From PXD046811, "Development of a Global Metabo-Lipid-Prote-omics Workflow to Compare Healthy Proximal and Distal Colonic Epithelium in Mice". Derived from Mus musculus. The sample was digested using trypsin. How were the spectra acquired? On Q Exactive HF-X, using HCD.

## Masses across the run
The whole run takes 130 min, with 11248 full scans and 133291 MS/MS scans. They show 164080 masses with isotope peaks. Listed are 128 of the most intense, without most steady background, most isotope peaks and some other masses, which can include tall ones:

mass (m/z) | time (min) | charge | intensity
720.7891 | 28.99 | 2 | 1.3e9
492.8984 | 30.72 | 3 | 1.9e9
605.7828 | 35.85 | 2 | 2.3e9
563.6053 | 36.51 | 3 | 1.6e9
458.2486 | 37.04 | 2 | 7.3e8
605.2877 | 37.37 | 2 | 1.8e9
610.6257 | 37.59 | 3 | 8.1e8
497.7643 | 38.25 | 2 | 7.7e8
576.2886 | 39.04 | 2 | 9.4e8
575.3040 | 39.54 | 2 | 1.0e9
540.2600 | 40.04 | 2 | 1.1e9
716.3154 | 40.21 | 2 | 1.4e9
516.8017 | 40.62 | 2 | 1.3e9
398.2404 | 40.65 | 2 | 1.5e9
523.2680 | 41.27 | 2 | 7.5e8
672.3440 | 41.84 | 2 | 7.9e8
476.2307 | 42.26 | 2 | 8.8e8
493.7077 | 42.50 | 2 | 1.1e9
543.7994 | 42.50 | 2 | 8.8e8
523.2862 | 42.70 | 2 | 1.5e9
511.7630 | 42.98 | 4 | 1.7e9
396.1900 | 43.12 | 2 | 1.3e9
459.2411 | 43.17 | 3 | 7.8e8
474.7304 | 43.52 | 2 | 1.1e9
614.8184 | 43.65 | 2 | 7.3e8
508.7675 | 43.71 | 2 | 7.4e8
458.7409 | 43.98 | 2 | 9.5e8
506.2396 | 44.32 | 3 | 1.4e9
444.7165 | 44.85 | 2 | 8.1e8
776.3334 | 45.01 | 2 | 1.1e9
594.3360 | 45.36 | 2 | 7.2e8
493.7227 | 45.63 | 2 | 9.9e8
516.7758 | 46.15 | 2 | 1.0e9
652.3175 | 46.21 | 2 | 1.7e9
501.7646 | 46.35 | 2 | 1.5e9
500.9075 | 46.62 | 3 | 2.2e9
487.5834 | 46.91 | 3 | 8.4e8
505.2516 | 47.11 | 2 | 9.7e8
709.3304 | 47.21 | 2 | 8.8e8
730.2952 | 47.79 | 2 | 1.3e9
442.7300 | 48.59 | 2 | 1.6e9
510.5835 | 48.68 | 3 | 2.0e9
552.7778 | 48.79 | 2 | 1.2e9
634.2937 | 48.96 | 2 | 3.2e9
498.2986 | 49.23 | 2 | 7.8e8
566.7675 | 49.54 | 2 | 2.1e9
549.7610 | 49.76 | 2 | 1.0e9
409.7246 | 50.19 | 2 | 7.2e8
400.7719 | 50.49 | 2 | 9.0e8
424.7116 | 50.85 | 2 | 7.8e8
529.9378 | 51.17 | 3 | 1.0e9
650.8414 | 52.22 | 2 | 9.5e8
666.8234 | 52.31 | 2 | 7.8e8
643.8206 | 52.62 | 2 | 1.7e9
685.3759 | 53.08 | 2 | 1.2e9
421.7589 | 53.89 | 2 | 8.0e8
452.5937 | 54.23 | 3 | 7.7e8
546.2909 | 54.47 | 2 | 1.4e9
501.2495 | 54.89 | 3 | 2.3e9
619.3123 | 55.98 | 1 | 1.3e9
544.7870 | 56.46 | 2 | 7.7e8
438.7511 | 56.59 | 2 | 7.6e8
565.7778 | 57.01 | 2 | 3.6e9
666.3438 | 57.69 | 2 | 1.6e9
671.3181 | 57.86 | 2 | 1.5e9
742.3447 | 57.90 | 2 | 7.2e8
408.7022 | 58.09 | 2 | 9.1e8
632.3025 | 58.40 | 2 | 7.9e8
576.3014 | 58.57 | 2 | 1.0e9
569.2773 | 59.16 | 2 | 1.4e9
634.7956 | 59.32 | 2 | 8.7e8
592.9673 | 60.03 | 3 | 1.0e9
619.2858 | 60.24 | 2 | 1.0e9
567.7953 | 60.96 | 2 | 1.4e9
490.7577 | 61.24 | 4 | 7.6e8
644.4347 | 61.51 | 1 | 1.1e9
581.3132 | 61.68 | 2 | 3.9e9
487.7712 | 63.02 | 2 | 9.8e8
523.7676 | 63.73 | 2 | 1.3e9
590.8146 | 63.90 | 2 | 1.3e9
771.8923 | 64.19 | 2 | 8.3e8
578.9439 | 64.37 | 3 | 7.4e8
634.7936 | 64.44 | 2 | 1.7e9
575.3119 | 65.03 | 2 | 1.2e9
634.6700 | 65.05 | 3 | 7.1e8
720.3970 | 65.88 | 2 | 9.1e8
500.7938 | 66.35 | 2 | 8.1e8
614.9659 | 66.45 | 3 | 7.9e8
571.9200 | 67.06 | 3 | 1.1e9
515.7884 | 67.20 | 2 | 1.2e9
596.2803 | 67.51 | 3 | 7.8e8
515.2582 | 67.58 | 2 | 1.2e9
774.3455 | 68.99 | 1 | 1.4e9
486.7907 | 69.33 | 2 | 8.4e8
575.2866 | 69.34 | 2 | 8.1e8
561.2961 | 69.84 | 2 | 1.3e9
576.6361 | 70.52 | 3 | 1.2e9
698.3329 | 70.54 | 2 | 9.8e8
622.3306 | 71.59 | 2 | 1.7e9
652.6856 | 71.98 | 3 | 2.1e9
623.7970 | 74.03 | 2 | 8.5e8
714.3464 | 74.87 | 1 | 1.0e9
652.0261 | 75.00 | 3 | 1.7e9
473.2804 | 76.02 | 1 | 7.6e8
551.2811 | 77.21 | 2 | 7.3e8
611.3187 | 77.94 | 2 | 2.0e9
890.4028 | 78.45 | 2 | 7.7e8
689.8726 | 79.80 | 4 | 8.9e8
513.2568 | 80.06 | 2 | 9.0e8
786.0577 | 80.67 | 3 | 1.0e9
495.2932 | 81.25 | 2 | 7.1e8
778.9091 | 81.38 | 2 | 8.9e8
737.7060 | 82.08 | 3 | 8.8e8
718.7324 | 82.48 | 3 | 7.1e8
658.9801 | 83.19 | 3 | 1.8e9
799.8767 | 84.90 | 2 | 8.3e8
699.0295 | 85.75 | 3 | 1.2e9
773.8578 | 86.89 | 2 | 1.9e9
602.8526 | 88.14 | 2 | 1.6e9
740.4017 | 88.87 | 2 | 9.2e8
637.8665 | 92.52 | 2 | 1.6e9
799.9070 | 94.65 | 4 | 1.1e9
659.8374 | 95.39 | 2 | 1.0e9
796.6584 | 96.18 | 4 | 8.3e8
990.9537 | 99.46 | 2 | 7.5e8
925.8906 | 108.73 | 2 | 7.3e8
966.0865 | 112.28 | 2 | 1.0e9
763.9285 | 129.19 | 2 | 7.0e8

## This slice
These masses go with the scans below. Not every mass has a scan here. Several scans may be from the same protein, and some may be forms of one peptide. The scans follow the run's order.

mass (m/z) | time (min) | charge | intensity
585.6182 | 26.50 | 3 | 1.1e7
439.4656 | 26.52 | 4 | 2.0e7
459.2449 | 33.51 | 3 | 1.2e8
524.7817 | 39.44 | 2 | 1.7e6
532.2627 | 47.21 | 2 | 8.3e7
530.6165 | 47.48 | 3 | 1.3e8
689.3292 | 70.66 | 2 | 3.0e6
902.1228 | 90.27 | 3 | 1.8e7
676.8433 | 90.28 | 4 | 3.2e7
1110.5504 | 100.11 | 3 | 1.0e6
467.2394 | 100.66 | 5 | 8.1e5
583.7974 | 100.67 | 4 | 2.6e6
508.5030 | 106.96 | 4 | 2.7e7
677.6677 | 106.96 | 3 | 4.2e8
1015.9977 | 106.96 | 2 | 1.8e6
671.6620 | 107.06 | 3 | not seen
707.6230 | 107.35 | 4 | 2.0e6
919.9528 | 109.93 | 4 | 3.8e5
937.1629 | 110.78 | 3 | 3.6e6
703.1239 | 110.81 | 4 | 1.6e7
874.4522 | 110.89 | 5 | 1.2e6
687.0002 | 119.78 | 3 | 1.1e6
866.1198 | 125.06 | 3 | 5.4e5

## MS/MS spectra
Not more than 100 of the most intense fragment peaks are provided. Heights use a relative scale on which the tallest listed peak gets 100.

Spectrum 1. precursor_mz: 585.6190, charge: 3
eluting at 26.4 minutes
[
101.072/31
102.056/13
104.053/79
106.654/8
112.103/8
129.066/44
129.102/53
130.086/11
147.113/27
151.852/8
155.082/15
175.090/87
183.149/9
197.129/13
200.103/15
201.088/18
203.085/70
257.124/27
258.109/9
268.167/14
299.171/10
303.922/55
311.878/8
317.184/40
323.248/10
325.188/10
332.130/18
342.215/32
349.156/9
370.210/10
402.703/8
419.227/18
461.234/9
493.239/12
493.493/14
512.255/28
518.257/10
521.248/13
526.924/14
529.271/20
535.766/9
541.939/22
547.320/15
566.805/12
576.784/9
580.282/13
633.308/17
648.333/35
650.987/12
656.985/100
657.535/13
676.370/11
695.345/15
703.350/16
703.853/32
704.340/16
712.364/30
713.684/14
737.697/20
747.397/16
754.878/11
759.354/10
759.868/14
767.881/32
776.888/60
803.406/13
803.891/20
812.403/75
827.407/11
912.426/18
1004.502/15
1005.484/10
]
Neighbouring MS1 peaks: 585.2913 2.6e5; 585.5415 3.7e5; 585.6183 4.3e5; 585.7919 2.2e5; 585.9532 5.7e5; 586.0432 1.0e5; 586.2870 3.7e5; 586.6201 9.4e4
Best candidate: MAEQYKEQAEKGNTK, 0.99
Source protein: Myosin-11 (Myh11, O08638)
Matched peaks: 101.072 is immonium Q, 102.056 is immonium E, 104.053 is immonium M, 129.102 is y1-H2O, 130.086 is y1-NH3, 147.113 is y1, 175.090 is a2, 200.103 is internal QA, 201.088 is internal AE, 203.085 is b2, 258.109 is internal EQ, 332.130 is b3, 419.227 is y4, 518.257 is y13^3, 541.939 is y14^3, 547.320 is y5, 566.805 is y10^2, 648.333 is y11^2, 676.370 is y6, 703.350 is y12-H2O^2, 703.853 is y12-NH3^2, 712.364 is y12^2, 747.397 is y7, 767.881 is y13-H2O^2, 776.888 is y13^2, 803.406 is y14-H2O^2, 803.891 is y14-NH3^2, 812.403 is y14^2, 1004.502 is y9

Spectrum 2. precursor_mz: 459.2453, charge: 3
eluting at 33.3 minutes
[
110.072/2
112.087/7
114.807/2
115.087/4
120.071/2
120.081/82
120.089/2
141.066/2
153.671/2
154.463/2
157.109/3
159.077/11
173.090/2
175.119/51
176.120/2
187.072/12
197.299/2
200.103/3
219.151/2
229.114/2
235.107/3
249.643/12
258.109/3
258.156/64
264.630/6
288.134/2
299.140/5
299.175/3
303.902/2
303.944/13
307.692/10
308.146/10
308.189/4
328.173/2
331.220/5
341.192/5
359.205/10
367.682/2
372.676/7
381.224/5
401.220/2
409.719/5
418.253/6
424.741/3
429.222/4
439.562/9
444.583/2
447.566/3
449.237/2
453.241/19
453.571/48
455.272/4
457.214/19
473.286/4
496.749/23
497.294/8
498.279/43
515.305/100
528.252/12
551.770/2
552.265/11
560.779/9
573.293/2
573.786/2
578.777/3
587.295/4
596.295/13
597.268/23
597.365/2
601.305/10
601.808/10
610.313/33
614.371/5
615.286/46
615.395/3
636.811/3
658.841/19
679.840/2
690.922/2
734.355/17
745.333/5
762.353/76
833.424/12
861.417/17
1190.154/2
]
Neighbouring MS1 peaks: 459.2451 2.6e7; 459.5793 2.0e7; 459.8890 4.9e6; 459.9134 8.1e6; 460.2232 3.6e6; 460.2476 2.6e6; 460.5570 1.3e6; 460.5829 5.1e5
Best candidate: RGNEASFVPSRR, 0.99
Source protein: Myosin-11 (Myh11, O08638)
Matched peaks: 112.087 is immonium R-NH3, 120.081 is immonium F, 141.066 is internal AS-H2O, 157.109 is y1-H2O, 159.077 is internal AS, 175.119 is y1, 229.114 is b4^2, 235.107 is internal SF, 249.643 is y4-NH3^2, 258.156 is y4^2, 264.630 is b5^2, 299.140 is b6-H2O^2, 299.175 is y5-NH3^2, 307.692 is y5^2, 308.146 is b6^2, 328.173 is b3, 331.220 is y2, 341.192 is internal PSR, 372.676 is b7-H2O^2, 381.224 is y6^2, 418.253 is y3, 424.741 is y7^2, 429.222 is a4, 453.241 is prec-H2O^3, 453.571 is prec-NH3^3, 457.214 is b4, 497.294 is y4-H2O, 498.279 is y4-NH3, 515.305 is y4, 528.252 is b5, 573.293 is y10-NH3^2, 597.268 is b6-H2O, 601.305 is b11^2, 601.808 is b11^2 13C, 610.313 is y11^2, 614.371 is y5, 615.286 is b6, 734.355 is a7, 745.333 is b7-NH3, 762.353 is b7, 833.424 is a8, 861.417 is b8

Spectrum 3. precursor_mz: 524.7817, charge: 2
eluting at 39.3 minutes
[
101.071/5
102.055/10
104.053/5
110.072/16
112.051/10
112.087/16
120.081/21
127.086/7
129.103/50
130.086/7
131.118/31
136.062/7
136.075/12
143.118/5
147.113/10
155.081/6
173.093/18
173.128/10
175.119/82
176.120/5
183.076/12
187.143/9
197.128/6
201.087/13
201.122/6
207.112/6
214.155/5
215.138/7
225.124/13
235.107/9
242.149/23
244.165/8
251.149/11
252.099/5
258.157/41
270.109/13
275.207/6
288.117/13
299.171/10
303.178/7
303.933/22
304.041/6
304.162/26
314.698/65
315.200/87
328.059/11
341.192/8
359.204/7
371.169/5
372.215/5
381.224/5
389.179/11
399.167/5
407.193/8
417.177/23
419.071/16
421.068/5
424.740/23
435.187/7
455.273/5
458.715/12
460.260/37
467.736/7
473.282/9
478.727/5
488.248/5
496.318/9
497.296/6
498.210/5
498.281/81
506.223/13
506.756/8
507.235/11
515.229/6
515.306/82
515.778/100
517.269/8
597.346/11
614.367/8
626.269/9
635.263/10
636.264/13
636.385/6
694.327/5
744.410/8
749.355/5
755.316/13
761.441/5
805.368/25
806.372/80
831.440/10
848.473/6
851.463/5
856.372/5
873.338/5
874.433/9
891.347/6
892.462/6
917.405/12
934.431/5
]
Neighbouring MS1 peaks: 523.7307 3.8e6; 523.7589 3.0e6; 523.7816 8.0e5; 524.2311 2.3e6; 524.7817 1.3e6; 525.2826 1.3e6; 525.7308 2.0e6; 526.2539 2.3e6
Against scan 2, the neutral mass is about 327.17 Da lighter. Shared peaks include scan 2's y1, y4, y4^2, y5, y6^2 and y7^2. Shifted by that mass: scan 2's b5 to 201.087 (b2 here), b6 to 288.117 (b3 here), b7 to 435.187 (b4 here).
Best candidate: EASFVPSRR, 0.99
Source protein: Myosin-11 (Myh11, O08638)
Matched peaks: 102.055 is a1, 112.087 is immonium R-NH3, 120.081 is immonium F, 173.093 is a2, 175.119 is y1, 183.076 is b2-H2O, 197.128 is internal VP, 201.087 is b2, 207.112 is internal SF-CO, 235.107 is internal SF, 258.157 is y4^2, 270.109 is b3-H2O, 288.117 is b3, 299.171 is y5-NH3^2, 341.192 is internal PSR, 372.215 is y6-H2O^2, 381.224 is y6^2, 407.193 is a4, 417.177 is b4-H2O, 424.740 is y7^2, 435.187 is b4, 460.260 is y8^2, 497.296 is y4-H2O, 498.281 is y4-NH3, 515.306 is y4, 515.778 is prec-H2O^2, 597.346 is y5-NH3, 614.367 is y5, 744.410 is y6-NH3, 761.441 is y6, 831.440 is y7-NH3, 848.473 is y7, 874.433 is b8

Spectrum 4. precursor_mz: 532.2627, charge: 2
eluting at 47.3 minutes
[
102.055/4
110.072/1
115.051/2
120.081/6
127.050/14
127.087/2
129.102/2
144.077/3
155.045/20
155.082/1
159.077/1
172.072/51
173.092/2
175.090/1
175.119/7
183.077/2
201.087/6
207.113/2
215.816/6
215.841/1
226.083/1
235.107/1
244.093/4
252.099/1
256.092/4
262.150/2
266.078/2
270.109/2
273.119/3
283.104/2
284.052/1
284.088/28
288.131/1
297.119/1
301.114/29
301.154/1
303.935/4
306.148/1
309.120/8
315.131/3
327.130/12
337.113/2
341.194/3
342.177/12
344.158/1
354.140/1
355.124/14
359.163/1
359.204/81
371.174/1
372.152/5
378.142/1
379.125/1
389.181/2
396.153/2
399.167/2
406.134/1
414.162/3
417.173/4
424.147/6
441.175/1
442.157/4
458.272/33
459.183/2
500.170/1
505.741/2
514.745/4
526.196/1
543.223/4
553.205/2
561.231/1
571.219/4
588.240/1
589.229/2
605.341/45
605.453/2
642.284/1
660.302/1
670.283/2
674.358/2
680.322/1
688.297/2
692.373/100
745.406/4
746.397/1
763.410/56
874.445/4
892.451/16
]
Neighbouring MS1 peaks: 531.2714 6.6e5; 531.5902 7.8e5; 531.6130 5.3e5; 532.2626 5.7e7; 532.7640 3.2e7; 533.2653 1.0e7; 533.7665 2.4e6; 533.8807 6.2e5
Best candidate: GNEASFVPSR, 0.99
Source protein: Myosin-11 (Myh11, O08638)
Matched peaks: 102.055 is immonium E, 120.081 is immonium F, 144.077 is a2, 155.045 is b2-NH3, 159.077 is internal AS, 172.072 is b2, 173.092 is internal EA-CO, 175.119 is y1, 183.077 is internal EA-H2O, 201.087 is internal EA, 207.113 is internal SF-CO, 226.083 is internal NE-H2O, 235.107 is internal SF, 244.093 is internal NE, 262.150 is y2, 273.119 is a3, 283.104 is b3-H2O, 284.088 is b3-NH3, 297.119 is internal NEA-H2O, 301.114 is b3, 306.148 is internal ASF, 315.131 is internal NEA, 341.194 is y3-H2O, 342.177 is y3-NH3, 344.158 is a4, 354.140 is b4-H2O, 355.124 is b4-NH3, 359.204 is y3, 372.152 is b4, 441.175 is b5-H2O, 442.157 is b5-NH3, 458.272 is y4, 459.183 is b5, 588.240 is b6-H2O, 589.229 is b6-NH3, 605.341 is y5, 674.358 is y6-H2O, 688.297 is b7-NH3, 692.373 is y6, 745.406 is y7-H2O, 763.410 is y7, 874.445 is y8-H2O, 892.451 is y8

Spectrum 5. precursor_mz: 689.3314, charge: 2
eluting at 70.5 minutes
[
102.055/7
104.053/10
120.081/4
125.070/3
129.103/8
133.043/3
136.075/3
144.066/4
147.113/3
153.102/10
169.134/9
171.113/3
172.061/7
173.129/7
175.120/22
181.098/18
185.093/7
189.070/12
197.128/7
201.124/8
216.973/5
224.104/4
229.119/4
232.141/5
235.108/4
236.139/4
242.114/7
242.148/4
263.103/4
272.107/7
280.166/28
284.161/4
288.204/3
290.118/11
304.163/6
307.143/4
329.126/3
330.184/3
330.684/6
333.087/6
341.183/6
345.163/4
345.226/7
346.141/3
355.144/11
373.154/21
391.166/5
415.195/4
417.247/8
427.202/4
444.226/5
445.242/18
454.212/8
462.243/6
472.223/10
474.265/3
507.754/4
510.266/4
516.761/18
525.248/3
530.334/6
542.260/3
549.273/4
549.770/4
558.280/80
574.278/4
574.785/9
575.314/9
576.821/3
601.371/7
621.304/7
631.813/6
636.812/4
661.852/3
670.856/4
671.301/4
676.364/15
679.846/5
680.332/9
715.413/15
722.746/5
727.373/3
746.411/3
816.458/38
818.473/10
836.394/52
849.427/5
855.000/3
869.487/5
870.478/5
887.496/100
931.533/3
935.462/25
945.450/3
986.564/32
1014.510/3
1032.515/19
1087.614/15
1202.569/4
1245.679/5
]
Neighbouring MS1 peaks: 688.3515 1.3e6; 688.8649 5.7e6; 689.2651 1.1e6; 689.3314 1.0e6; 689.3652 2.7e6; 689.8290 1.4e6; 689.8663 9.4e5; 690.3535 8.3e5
Best candidate: DFT[Dehydrated]PVC[Carbamidomethyl]TTELGR, 0.90
Source protein: Peroxiredoxin-6 (Prdx6, O08709)
Matched peaks: 102.055 is immonium E, 120.081 is immonium F, 133.043 is immonium C(cam), 175.120 is y1, 232.141 is y2, 235.108 is a2, 263.103 is b2, 280.166 is internal T[Dehydrated]PV, 345.226 is y3, 346.141 is b3, 474.265 is y4, 507.754 is y9-H2O^2, 516.761 is y9^2, 542.260 is b5, 549.273 is y10-H2O^2, 549.770 is y10-NH3^2, 558.280 is y10^2, 575.314 is y5, 631.813 is y11^2, 676.364 is y6, 836.394 is y7, 935.462 is y8, 1014.510 is y9-H2O, 1032.515 is y9

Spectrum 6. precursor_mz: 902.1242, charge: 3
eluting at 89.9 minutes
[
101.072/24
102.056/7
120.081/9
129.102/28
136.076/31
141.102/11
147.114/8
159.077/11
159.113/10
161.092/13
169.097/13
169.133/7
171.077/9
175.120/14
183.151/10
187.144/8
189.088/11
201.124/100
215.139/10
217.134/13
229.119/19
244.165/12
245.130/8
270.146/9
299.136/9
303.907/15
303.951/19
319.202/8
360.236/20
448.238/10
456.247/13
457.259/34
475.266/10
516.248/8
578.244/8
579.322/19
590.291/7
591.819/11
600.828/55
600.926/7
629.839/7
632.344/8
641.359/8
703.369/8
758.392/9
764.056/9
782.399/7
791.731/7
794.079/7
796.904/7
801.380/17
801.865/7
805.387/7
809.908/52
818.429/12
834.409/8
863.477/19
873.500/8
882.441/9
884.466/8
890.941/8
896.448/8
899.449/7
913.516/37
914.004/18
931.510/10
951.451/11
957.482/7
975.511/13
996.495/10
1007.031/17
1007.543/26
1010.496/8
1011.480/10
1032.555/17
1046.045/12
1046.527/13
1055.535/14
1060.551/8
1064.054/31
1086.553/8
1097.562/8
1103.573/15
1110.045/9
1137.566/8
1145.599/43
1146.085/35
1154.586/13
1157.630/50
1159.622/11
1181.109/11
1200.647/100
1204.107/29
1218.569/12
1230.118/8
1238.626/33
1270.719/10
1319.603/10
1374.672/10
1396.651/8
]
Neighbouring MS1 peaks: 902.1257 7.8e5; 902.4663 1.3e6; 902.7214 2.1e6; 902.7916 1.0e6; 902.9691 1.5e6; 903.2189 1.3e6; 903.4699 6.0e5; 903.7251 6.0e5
Best candidate: DIN[Deamidated]AYNGETPTEKLPFPIIDDKGR, 0.90
Source protein: Peroxiredoxin-6 (Prdx6, O08709)
Matched peaks: 102.056 is immonium E, 120.081 is immonium F, 136.076 is immonium Y, 175.120 is y1, 201.124 is a2, 229.119 is b2, 360.236 is y3, 456.247 is internal PTEK, 457.259 is y8^2, 475.266 is y4, 578.244 is b5, 579.322 is y10^2, 590.291 is y5, 703.369 is y6, 863.477 is y15^2, 896.448 is prec-NH3^3, 913.516 is y8, 914.004 is y16^2, 1007.031 is y18^2, 1055.535 is y19-NH3^2, 1064.054 is y19^2, 1145.599 is y20^2, 1157.630 is y10, 1181.109 is y21^2, 1230.118 is y22-NH3^2, 1238.626 is y22^2, 1270.719 is y11

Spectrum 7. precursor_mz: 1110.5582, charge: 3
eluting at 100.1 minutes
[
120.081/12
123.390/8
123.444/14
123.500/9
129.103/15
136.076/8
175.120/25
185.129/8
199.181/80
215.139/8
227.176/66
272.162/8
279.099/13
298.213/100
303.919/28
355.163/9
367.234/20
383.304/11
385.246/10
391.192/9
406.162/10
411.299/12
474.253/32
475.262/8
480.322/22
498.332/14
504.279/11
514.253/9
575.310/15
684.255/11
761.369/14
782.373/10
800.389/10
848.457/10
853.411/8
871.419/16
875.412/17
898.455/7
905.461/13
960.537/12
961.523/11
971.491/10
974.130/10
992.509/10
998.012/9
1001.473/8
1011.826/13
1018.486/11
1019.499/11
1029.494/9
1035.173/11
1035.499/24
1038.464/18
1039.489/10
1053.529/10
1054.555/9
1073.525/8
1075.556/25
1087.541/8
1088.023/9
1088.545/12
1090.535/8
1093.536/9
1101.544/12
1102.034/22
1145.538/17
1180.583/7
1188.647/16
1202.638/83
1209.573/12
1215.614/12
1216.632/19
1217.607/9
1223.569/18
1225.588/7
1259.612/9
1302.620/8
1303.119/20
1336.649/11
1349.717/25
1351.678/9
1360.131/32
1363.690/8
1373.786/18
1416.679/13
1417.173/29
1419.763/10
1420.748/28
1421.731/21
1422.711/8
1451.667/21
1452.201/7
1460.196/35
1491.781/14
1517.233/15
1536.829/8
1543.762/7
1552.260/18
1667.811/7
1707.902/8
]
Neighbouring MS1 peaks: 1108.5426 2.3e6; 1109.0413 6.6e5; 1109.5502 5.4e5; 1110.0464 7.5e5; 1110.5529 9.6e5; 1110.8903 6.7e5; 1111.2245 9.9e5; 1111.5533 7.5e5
Best candidate: LIALSIDSVEDHLAWSKDINAYNGETPTEK, 0.99
Source protein: Peroxiredoxin-6 (Prdx6, O08709)
Matched peaks: 129.103 is y1-H2O, 136.076 is immonium Y, 199.181 is a2, 227.176 is b2, 272.162 is internal ALS, 298.213 is b3, 383.304 is a4, 385.246 is internal IALS, 411.299 is b4, 474.253 is y4, 480.322 is b5-H2O, 498.332 is b5, 575.310 is y5, 761.369 is y7, 875.412 is y8, 1035.173 is y28^3, 1035.499 is y28^3 13C, 1038.464 is y9, 1087.541 is y19^2, 1209.573 is y21^2, 1223.569 is y11, 1302.620 is y23^2, 1303.119 is y23^2 13C, 1336.649 is y12, 1360.131 is y24^2, 1416.679 is y25^2, 1417.173 is y25^2 13C, 1451.667 is y13, 1460.196 is y26^2, 1543.762 is y28-NH3^2, 1552.260 is y28^2

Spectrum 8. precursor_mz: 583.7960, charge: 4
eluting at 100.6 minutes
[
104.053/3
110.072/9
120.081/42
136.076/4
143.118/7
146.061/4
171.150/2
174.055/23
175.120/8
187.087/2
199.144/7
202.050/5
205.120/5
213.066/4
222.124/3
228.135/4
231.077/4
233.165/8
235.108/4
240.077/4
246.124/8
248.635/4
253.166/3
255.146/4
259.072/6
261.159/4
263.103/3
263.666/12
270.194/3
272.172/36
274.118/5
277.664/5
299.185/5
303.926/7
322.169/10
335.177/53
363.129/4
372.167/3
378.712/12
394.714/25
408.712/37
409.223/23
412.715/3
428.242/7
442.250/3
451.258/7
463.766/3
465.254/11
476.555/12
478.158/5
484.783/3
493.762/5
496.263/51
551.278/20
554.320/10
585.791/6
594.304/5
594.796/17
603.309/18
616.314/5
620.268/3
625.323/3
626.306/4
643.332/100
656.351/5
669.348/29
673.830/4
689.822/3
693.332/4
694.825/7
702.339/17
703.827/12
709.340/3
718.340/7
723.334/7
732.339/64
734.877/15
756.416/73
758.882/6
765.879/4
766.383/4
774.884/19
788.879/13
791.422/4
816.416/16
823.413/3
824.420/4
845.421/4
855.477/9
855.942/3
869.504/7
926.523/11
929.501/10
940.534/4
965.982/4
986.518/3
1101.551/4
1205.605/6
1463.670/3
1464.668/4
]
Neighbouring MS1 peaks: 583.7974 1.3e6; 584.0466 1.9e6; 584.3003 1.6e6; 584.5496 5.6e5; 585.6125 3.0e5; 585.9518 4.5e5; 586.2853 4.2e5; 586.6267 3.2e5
Best candidate: IRFHDFLGDSW[Dioxidation]GILFSHPR, 0.90
Source protein: Peroxiredoxin-6 (Prdx6, O08709)
Matched peaks: 110.072 is immonium H, 120.081 is immonium F, 175.120 is y1, 205.120 is y3^2, 233.165 is internal FL-CO, 235.108 is internal FS, 248.635 is y4^2, 253.166 is b2-NH3, 255.146 is y2-NH3, 261.159 is internal FL, 263.103 is internal DF, 270.194 is b2, 272.172 is y2, 277.664 is b4^2, 322.169 is y5^2, 335.177 is b5^2, 363.129 is internal SW[Dioxidation]G, 372.167 is internal FSH, 378.712 is y6^2, 408.712 is b6^2, 463.766 is y8^2, 465.254 is b7^2, 478.158 is internal GDSW[Dioxidation], 493.762 is b8^2, 496.263 is y4, 551.278 is b9^2, 554.320 is b4, 585.791 is b10-H2O^2, 594.796 is b10^2, 616.314 is y10^2, 625.323 is y5-H2O, 626.306 is y5-NH3, 643.332 is y5, 669.348 is b5, 673.830 is y11^2, 693.332 is y12-H2O^2, 694.825 is b11-H2O^2, 702.339 is y12^2, 703.827 is b11^2, 723.334 is b12-H2O^2, 732.339 is b12^2, 756.416 is y6, 758.882 is y13^2, 788.879 is b13^2, 816.416 is b6, 823.413 is y14-H2O^2, 845.421 is b14^2, 869.504 is y7, 926.523 is y8, 929.501 is b7, 986.518 is b8, 1101.551 is b9, 1463.670 is b12, 1464.668 is b12 13C

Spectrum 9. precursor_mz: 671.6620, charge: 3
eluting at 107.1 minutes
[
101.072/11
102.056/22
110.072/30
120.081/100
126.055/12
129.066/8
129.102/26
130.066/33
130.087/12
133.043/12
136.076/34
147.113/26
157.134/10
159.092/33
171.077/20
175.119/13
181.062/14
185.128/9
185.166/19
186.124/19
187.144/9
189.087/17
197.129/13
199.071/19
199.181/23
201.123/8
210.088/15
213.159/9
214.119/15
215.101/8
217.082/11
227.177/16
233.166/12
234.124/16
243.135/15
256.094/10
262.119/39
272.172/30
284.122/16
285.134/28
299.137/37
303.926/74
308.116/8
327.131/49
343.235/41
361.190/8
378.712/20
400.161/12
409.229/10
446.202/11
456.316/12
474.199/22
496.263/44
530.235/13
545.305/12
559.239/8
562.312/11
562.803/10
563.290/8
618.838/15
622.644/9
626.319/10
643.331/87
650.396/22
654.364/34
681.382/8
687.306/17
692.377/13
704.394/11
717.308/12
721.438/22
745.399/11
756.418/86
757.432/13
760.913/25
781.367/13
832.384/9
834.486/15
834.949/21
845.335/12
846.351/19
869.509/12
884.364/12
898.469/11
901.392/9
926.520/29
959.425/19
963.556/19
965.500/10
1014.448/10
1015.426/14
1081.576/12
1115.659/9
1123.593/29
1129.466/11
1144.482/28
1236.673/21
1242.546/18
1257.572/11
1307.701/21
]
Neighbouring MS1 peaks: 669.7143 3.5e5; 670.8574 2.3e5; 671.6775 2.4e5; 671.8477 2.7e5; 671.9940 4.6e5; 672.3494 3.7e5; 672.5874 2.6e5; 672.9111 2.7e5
Compared with scan 8, this peptide measures about 319.19 Da lighter. The peaks in common include scan 8's y1, y2, y4, y5, y6, y6^2, y7 and y8. Moved by the same mass: that scan's b12 to 1144.482 (b10 here).
Best candidate: FHDFLGD[Dehydrated]SWGILFSHPR, 0.50 / FHDFLGDS[Dehydrated]WGILFSHPR, 0.30
Too few site-determining ions to place the modification firmly.
Source protein: Peroxiredoxin-6 (Prdx6, O08709)
Matched peaks (top candidate): 110.072 is immonium H, 120.081 is immonium F, 159.092 is immonium W, 175.119 is y1, 272.172 is y2, 285.134 is b2, 378.712 is y6^2, 400.161 is b3, 409.229 is y3, 496.263 is y4, 622.644 is y16^3, 643.331 is y5, 756.418 is y6, 869.509 is y7, 901.392 is b8, 926.520 is y8, 1144.482 is b10, 1257.572 is b11

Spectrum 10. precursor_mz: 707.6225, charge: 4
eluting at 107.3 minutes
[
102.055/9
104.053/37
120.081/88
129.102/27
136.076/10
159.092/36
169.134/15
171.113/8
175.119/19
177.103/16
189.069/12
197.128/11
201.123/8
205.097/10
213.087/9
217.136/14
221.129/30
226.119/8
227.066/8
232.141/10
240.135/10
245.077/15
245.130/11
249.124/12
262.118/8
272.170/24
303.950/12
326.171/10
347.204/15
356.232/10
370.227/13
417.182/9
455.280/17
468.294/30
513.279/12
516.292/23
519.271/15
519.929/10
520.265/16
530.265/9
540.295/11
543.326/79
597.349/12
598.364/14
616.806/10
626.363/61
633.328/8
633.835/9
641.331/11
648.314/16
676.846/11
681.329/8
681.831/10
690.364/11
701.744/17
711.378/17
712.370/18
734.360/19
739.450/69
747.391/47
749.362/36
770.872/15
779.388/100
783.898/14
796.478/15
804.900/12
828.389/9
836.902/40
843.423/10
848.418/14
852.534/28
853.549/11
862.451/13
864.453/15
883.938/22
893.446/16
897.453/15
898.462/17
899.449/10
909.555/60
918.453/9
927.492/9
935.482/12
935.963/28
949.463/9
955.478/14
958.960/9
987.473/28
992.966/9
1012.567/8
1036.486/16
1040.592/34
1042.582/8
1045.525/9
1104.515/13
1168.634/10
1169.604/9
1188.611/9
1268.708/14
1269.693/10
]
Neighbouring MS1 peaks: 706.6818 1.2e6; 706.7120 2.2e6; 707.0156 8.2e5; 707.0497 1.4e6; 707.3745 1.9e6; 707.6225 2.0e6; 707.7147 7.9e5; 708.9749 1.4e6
Best candidate: GRDLAILLGMLDPVEKDANNM[Oxidation]PVTAR isolated at M+2, 0.99
Source protein: a variant or close relative of Peroxiredoxin-6 (Prdx6, O08709)
Matched peaks: 102.055 is immonium E, 104.053 is immonium M, 169.134 is internal PV-CO, 171.113 is internal LG, 175.119 is y1, 189.069 is internal GM, 197.128 is internal PV, 201.123 is internal VT, 213.087 is internal DP, 217.136 is internal ML-CO, 245.130 is internal ML, 272.170 is y5^2, 326.171 is internal LDP, 347.204 is y3, 370.227 is b7^2, 417.182 is internal GMLD, 455.280 is b9^2, 513.279 is b5, 519.929 is y14^3, 520.265 is y14^3 13C, 543.326 is y5, 598.364 is a6, 616.806 is y11^2, 626.363 is b6, 681.329 is y12^2, 681.831 is y12^2 13C, 690.364 is y6, 739.450 is b7, 747.391 is y14-CH4SO^2, 770.872 is y14-NH3^2, 779.388 is y14^2, 804.900 is y15-CH4SO^2, 828.389 is y15-NH3^2, 836.902 is y15^2, 852.534 is b8, 893.446 is y16^2, 909.555 is b9, 918.453 is y8, 955.478 is y18-CH4SO^2, 958.960 is y17^2, 987.473 is y18^2, 1040.592 is b10, 1104.515 is y10, 1268.708 is b12

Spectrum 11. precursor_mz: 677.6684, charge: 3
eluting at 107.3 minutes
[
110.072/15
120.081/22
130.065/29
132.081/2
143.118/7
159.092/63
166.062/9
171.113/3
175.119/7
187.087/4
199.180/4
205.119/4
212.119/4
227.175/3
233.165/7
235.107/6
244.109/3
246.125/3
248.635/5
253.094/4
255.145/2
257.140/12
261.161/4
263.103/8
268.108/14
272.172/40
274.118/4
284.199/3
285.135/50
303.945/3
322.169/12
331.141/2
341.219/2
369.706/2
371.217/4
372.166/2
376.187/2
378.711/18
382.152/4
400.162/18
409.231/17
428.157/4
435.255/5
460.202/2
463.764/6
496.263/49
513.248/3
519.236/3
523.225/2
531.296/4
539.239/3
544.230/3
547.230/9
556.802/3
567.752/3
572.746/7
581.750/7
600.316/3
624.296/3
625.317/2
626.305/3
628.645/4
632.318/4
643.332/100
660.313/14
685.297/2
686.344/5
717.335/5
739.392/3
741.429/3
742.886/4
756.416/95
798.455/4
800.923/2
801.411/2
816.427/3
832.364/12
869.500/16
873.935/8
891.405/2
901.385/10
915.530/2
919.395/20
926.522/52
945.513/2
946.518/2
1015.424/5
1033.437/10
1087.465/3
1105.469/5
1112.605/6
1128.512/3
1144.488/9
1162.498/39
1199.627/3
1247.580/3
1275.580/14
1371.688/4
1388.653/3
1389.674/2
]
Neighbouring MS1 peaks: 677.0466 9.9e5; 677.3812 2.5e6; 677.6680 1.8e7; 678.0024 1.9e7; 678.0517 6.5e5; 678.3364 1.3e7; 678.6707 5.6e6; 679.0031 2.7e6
Compared with scan 8, this peptide measures about 301.17 Da lighter. Shared peaks include that scan's y4^2, y5, y5^2, y6, y6^2, y7, y8 and y8^2. Moved by the same mass, divided by the ion's charge: that scan's b12 to 1162.498 (b10 here), b12^2 to 581.750 (b10^2 here).
Best candidate: FHDFLGDSWGILFSHPR, 0.99
Source protein: Peroxiredoxin-6 (Prdx6, O08709)
Matched peaks: 110.072 is immonium H, 120.081 is immonium F, 143.118 is internal LG-CO, 159.092 is immonium W, 171.113 is internal LG, 175.119 is y1, 199.180 is internal IL-CO, 205.119 is y3^2, 227.175 is internal IL, 233.165 is internal FL-CO, 235.107 is internal FS, 244.109 is internal WG, 248.635 is y4^2, 253.094 is internal HD, 255.145 is y2-NH3, 257.140 is a2, 261.161 is internal FL, 263.103 is internal DF, 272.172 is y2, 274.118 is b4^2, 284.199 is internal GIL, 285.135 is b2, 322.169 is y5^2, 331.141 is internal SWG, 369.706 is y6-H2O^2, 372.166 is a3, 376.187 is internal DFL, 378.711 is y6^2, 382.152 is b3-H2O, 400.162 is b3, 409.231 is y3, 435.255 is y7^2, 460.202 is b8^2, 463.764 is y8^2, 496.263 is y4, 513.248 is internal HDFL, 519.236 is a4, 544.230 is b9-H2O^2, 547.230 is b4, 556.802 is y9^2, 572.746 is b10-H2O^2, 581.750 is b10^2, 600.316 is y10^2, 625.317 is y5-H2O, 626.305 is y5-NH3, 628.645 is y16^3, 632.318 is a5, 643.332 is y5, 660.313 is b5, 686.344 is y12^2, 717.335 is b6, 739.392 is y6-NH3, 742.886 is y13^2, 756.416 is y6, 816.427 is y14^2, 832.364 is b7, 869.500 is y7, 873.935 is y15^2, 891.405 is a8, 901.385 is b8-H2O, 919.395 is b8, 926.522 is y8, 1087.465 is b9-H2O, 1105.469 is b9, 1112.605 is y9, 1144.488 is b10-H2O, 1162.498 is b10, 1199.627 is y10, 1247.580 is a11, 1275.580 is b11, 1371.688 is y12, 1388.653 is b12

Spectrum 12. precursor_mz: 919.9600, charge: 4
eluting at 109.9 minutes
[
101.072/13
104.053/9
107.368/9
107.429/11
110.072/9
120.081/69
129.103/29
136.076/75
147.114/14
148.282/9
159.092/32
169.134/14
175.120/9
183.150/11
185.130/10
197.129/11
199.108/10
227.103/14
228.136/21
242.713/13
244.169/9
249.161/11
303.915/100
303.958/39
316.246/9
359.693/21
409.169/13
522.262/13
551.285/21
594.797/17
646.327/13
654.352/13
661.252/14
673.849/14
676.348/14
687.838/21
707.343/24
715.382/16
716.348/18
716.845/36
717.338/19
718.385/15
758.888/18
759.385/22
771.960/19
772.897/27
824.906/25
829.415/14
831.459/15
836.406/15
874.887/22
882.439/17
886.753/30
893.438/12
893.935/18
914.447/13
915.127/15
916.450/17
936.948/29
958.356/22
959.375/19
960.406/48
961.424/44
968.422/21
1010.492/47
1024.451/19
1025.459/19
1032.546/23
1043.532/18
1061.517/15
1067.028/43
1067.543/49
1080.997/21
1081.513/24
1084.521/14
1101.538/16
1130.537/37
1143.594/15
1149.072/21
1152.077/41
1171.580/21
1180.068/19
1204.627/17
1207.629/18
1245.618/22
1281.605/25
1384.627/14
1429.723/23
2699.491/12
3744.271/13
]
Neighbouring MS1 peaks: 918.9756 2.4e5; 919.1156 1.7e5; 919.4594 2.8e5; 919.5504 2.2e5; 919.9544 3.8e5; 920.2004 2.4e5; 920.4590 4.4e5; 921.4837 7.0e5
Relative to scan 8, the neutral mass is about 1344.66 Da heavier. The peaks in common include scan 8's b9, b9^2, b10^2 and y1.
Best candidate: IRFHDFLGDSWGILFSHPRDFTPVC[Carbamidomethyl]TTELGR, 0.90
Source protein: Peroxiredoxin-6 (Prdx6, O08709)
Matched peaks: 110.072 is immonium H, 120.081 is immonium F, 159.092 is immonium W, 175.120 is y1, 551.285 is b9^2, 594.797 is b10^2, 687.838 is b11^2, 707.343 is b12-H2O^2, 716.348 is b12^2, 772.897 is b13^2, 824.906 is y14^2, 829.415 is b14^2, 836.406 is y7, 882.439 is b22^3, 893.438 is y15^2, 893.935 is y15^2 13C, 936.948 is y16^2, 1010.492 is y17^2, 1067.028 is y18^2, 1084.521 is b9-NH3, 1101.538 is b9, 1152.077 is y20^2

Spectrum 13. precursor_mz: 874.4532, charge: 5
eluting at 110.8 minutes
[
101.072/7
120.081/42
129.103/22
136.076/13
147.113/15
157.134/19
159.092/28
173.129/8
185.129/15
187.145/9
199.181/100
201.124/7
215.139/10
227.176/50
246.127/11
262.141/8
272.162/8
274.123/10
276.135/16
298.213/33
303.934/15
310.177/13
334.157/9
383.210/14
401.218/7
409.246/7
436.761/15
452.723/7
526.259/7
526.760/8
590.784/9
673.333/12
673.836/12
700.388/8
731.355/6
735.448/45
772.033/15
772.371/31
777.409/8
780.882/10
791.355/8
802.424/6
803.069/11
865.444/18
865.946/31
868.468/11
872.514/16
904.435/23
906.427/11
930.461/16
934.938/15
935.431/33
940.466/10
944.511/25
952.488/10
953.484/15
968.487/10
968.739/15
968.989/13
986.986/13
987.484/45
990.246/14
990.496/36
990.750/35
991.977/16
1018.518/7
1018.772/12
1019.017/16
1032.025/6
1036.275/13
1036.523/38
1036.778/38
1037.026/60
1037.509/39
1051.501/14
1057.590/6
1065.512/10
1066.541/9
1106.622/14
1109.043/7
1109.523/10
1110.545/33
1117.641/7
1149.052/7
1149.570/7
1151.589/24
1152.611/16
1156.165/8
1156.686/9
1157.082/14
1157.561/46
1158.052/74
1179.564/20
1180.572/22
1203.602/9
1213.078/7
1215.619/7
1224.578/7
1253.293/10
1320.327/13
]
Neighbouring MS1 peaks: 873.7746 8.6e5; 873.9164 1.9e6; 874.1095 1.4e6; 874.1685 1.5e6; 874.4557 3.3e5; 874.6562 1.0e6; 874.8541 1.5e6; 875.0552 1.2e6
Best candidate: LIALSIDSVEDHLAWSKDINAYNGETPTEKLPFPIIDDK, 0.60
Source protein: Peroxiredoxin-6 (Prdx6, O08709), if the peptide is right
Matched peaks: 120.081 is immonium F, 129.103 is y1-H2O, 136.076 is immonium Y, 147.113 is y1, 159.092 is immonium W, 199.181 is a2, 227.176 is b2, 262.141 is y2, 298.213 is b3, 700.388 is y6, 944.511 is y8, 1057.590 is y9, 1253.293 is y33^3
Likely co-fragmented peptide: FRC[Carbamidomethyl]PETLFQPSFIGMESAGIHETTYNSIMK, 4+, precursor 873.66. Ions: 791.355 is b6, 904.435 is b7, 1051.501 is b8, 1179.564 is b9

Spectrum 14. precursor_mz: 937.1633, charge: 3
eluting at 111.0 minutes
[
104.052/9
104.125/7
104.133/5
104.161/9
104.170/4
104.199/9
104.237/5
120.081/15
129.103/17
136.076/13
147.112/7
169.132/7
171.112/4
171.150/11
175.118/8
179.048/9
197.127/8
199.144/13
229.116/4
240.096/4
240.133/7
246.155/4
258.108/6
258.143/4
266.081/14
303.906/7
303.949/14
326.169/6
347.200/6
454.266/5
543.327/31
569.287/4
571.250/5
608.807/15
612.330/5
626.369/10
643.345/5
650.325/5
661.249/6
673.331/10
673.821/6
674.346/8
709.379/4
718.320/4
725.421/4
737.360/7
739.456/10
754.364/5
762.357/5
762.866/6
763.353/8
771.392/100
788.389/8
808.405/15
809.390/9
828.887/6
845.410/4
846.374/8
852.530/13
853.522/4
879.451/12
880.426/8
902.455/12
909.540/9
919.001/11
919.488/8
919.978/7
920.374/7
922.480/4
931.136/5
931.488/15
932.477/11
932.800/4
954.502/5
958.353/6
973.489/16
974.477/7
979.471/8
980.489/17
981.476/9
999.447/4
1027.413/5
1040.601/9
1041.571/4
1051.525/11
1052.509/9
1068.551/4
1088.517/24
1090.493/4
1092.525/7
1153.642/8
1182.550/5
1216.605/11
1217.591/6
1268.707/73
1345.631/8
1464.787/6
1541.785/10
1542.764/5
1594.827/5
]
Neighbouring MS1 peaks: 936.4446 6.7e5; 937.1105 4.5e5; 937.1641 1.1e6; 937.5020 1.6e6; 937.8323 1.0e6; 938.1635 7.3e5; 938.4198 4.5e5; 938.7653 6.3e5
Best candidate: GRDLAILLGMLDPVEKDANNMPVTAR, 0.99
Source protein: a variant or close relative of Peroxiredoxin-6 (Prdx6, O08709)
Matched peaks: 104.052 is immonium M, 169.132 is internal PV-CO, 171.112 is internal LG, 175.118 is y1, 197.127 is internal PV, 229.116 is internal DL, 240.133 is internal EK-H2O, 246.155 is y2, 258.143 is internal EK, 326.169 is internal LDP, 347.200 is y3, 454.266 is internal PVEK, 543.327 is y5, 608.807 is y11^2, 626.369 is b6, 673.331 is y12^2, 739.456 is b7, 762.866 is y14-NH3^2, 771.392 is y14^2, 852.530 is b8, 902.455 is y8, 909.540 is b9, 919.001 is b17^2, 931.488 is prec-NH3^3, 954.502 is b18^2, 973.489 is y9, 979.471 is y18^2, 1040.601 is b10, 1068.551 is b20^2, 1088.517 is y10, 1216.605 is y11, 1268.707 is b12, 1345.631 is y12, 1541.785 is y14

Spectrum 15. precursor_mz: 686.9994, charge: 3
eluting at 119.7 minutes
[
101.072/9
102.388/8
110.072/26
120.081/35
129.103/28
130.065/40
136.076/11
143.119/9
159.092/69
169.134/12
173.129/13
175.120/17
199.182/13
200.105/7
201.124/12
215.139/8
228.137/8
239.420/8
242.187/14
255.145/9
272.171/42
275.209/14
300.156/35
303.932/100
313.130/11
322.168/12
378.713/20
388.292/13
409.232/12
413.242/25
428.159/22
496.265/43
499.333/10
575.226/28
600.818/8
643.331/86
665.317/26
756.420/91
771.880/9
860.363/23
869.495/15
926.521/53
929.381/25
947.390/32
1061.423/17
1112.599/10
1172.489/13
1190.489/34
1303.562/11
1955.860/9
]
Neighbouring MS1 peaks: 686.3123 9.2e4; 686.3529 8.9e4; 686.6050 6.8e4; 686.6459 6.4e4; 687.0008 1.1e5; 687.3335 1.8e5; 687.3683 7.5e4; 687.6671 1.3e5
Against scan 11, this peptide measures about 27.99 Da heavier. Shared peaks include scan 11's y4, y5, y5^2, y6, y6^2, y7, y8 and y9. Moved by the same mass: that scan's b2 to 313.130, b3 to 428.159, b4 to 575.226, b7 to 860.363, b8 to 947.390.
Best candidate: [Formyl]-FHDFLGDSWGILFSHPR, 0.85
Source protein: Peroxiredoxin-6 (Prdx6, O08709)
Matched peaks: 110.072 is immonium H, 120.081 is immonium F, 159.092 is immonium W, 175.120 is y1, 255.145 is y2-NH3, 272.171 is y2, 313.130 is b2, 322.168 is y5^2, 378.713 is y6^2, 409.232 is y3, 428.159 is b3, 496.265 is y4, 575.226 is b4, 643.331 is y5, 756.420 is y6, 860.363 is b7, 869.495 is y7, 926.521 is y8, 929.381 is b8-H2O, 947.390 is b8, 1112.599 is y9, 1172.489 is b10-H2O, 1190.489 is b10, 1303.562 is b11

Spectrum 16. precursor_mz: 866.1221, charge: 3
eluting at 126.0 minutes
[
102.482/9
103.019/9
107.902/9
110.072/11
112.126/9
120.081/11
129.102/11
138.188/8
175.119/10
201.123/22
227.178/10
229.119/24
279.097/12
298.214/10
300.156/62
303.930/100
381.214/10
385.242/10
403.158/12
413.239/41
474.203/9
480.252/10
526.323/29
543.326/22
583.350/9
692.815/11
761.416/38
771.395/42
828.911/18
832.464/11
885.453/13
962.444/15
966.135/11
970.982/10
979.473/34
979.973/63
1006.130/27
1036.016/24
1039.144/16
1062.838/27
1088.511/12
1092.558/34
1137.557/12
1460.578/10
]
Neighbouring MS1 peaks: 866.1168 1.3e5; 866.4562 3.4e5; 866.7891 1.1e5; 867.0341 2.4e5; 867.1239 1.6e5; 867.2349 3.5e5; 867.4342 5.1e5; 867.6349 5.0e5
Relative to scan 14, this peptide measures about 213.12 Da lighter. Shared peaks include that scan's y1, y5, y10, y14^2 and y18^2. Moved by the same mass: that scan's b6 to 413.239 (b4 here), b7 to 526.323 (b5 here).
Best candidate: DLAILLGMLDPVEKDANNMPVTAR, 0.90
Source protein: a variant or close relative of Peroxiredoxin-6 (Prdx6, O08709)
Matched peaks: 175.119 is y1, 201.123 is a2, 227.178 is internal IL, 229.119 is b2, 298.214 is internal LAI, 300.156 is b3, 385.242 is a4, 413.239 is b4, 526.323 is b5, 543.326 is y5, 771.395 is y14^2, 828.911 is y15^2, 885.453 is y16^2, 970.982 is y18-NH3^2, 979.473 is y18^2, 979.973 is y18^2 13C, 1036.016 is y19^2, 1088.511 is y10, 1092.558 is y20^2

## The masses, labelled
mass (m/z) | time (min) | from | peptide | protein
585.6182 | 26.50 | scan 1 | MAEQYKEQAEKGNTK | Myh11
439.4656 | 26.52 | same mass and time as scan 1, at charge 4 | MAEQYKEQAEKGNTK | Myh11
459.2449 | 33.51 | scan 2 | RGNEASFVPSRR | Myh11
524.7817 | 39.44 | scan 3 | EASFVPSRR | Myh11
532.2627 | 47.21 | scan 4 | GNEASFVPSR | Myh11
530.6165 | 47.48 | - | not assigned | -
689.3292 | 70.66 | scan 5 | DFT[Dehydrated]PVC[Carbamidomethyl]TTELGR | Prdx6
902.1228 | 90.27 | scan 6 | DIN[Deamidated]AYNGETPTEKLPFPIIDDKGR | Prdx6
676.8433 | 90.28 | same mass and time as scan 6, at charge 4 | DIN[Deamidated]AYNGETPTEKLPFPIIDDKGR | Prdx6
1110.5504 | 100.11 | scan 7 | LIALSIDSVEDHLAWSKDINAYNGETPTEK | Prdx6
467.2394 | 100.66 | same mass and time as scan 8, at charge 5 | IRFHDFLGDSW[Dioxidation]GILFSHPR | Prdx6
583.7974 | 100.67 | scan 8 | IRFHDFLGDSW[Dioxidation]GILFSHPR | Prdx6
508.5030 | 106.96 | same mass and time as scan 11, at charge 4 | FHDFLGDSWGILFSHPR | Prdx6
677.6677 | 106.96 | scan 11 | FHDFLGDSWGILFSHPR | Prdx6
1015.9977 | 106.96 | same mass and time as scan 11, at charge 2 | FHDFLGDSWGILFSHPR | Prdx6
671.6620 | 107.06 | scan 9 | FHDFLGD[Dehydrated]SWGILFSHPR (site uncertain) | Prdx6
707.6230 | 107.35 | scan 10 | GRDLAILLGMLDPVEKDANNM[Oxidation]PVTAR isolated at M+2 | a variant or close relative of Prdx6
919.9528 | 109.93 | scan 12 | IRFHDFLGDSWGILFSHPRDFTPVC[Carbamidomethyl]TTELGR | Prdx6
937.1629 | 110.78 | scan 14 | GRDLAILLGMLDPVEKDANNMPVTAR | a variant or close relative of Prdx6
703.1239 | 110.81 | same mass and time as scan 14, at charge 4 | GRDLAILLGMLDPVEKDANNMPVTAR | a variant or close relative of Prdx6
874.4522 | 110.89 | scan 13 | LIALSIDSVEDHLAWSKDINAYNGETPTEKLPFPIIDDK (uncertain) | Prdx6, if the peptide is right
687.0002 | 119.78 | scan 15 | [Formyl]-FHDFLGDSWGILFSHPR | Prdx6
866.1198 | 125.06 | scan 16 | DLAILLGMLDPVEKDANNMPVTAR | a variant or close relative of Prdx6

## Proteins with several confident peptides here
- Scans 1, 2, 3 and 4: 4 peptides of Myosin-11 (Myh11, O08638). These scans cover residues 1864-1878 and 1930-1941 of its 1972 residues.
- Scans 5, 6, 7, 8, 9, 10, 11, 12, 14, 15 and 16: 8 peptides of Peroxiredoxin-6 (Prdx6, O08709) or of its close relatives. Scan 13 may belong here too.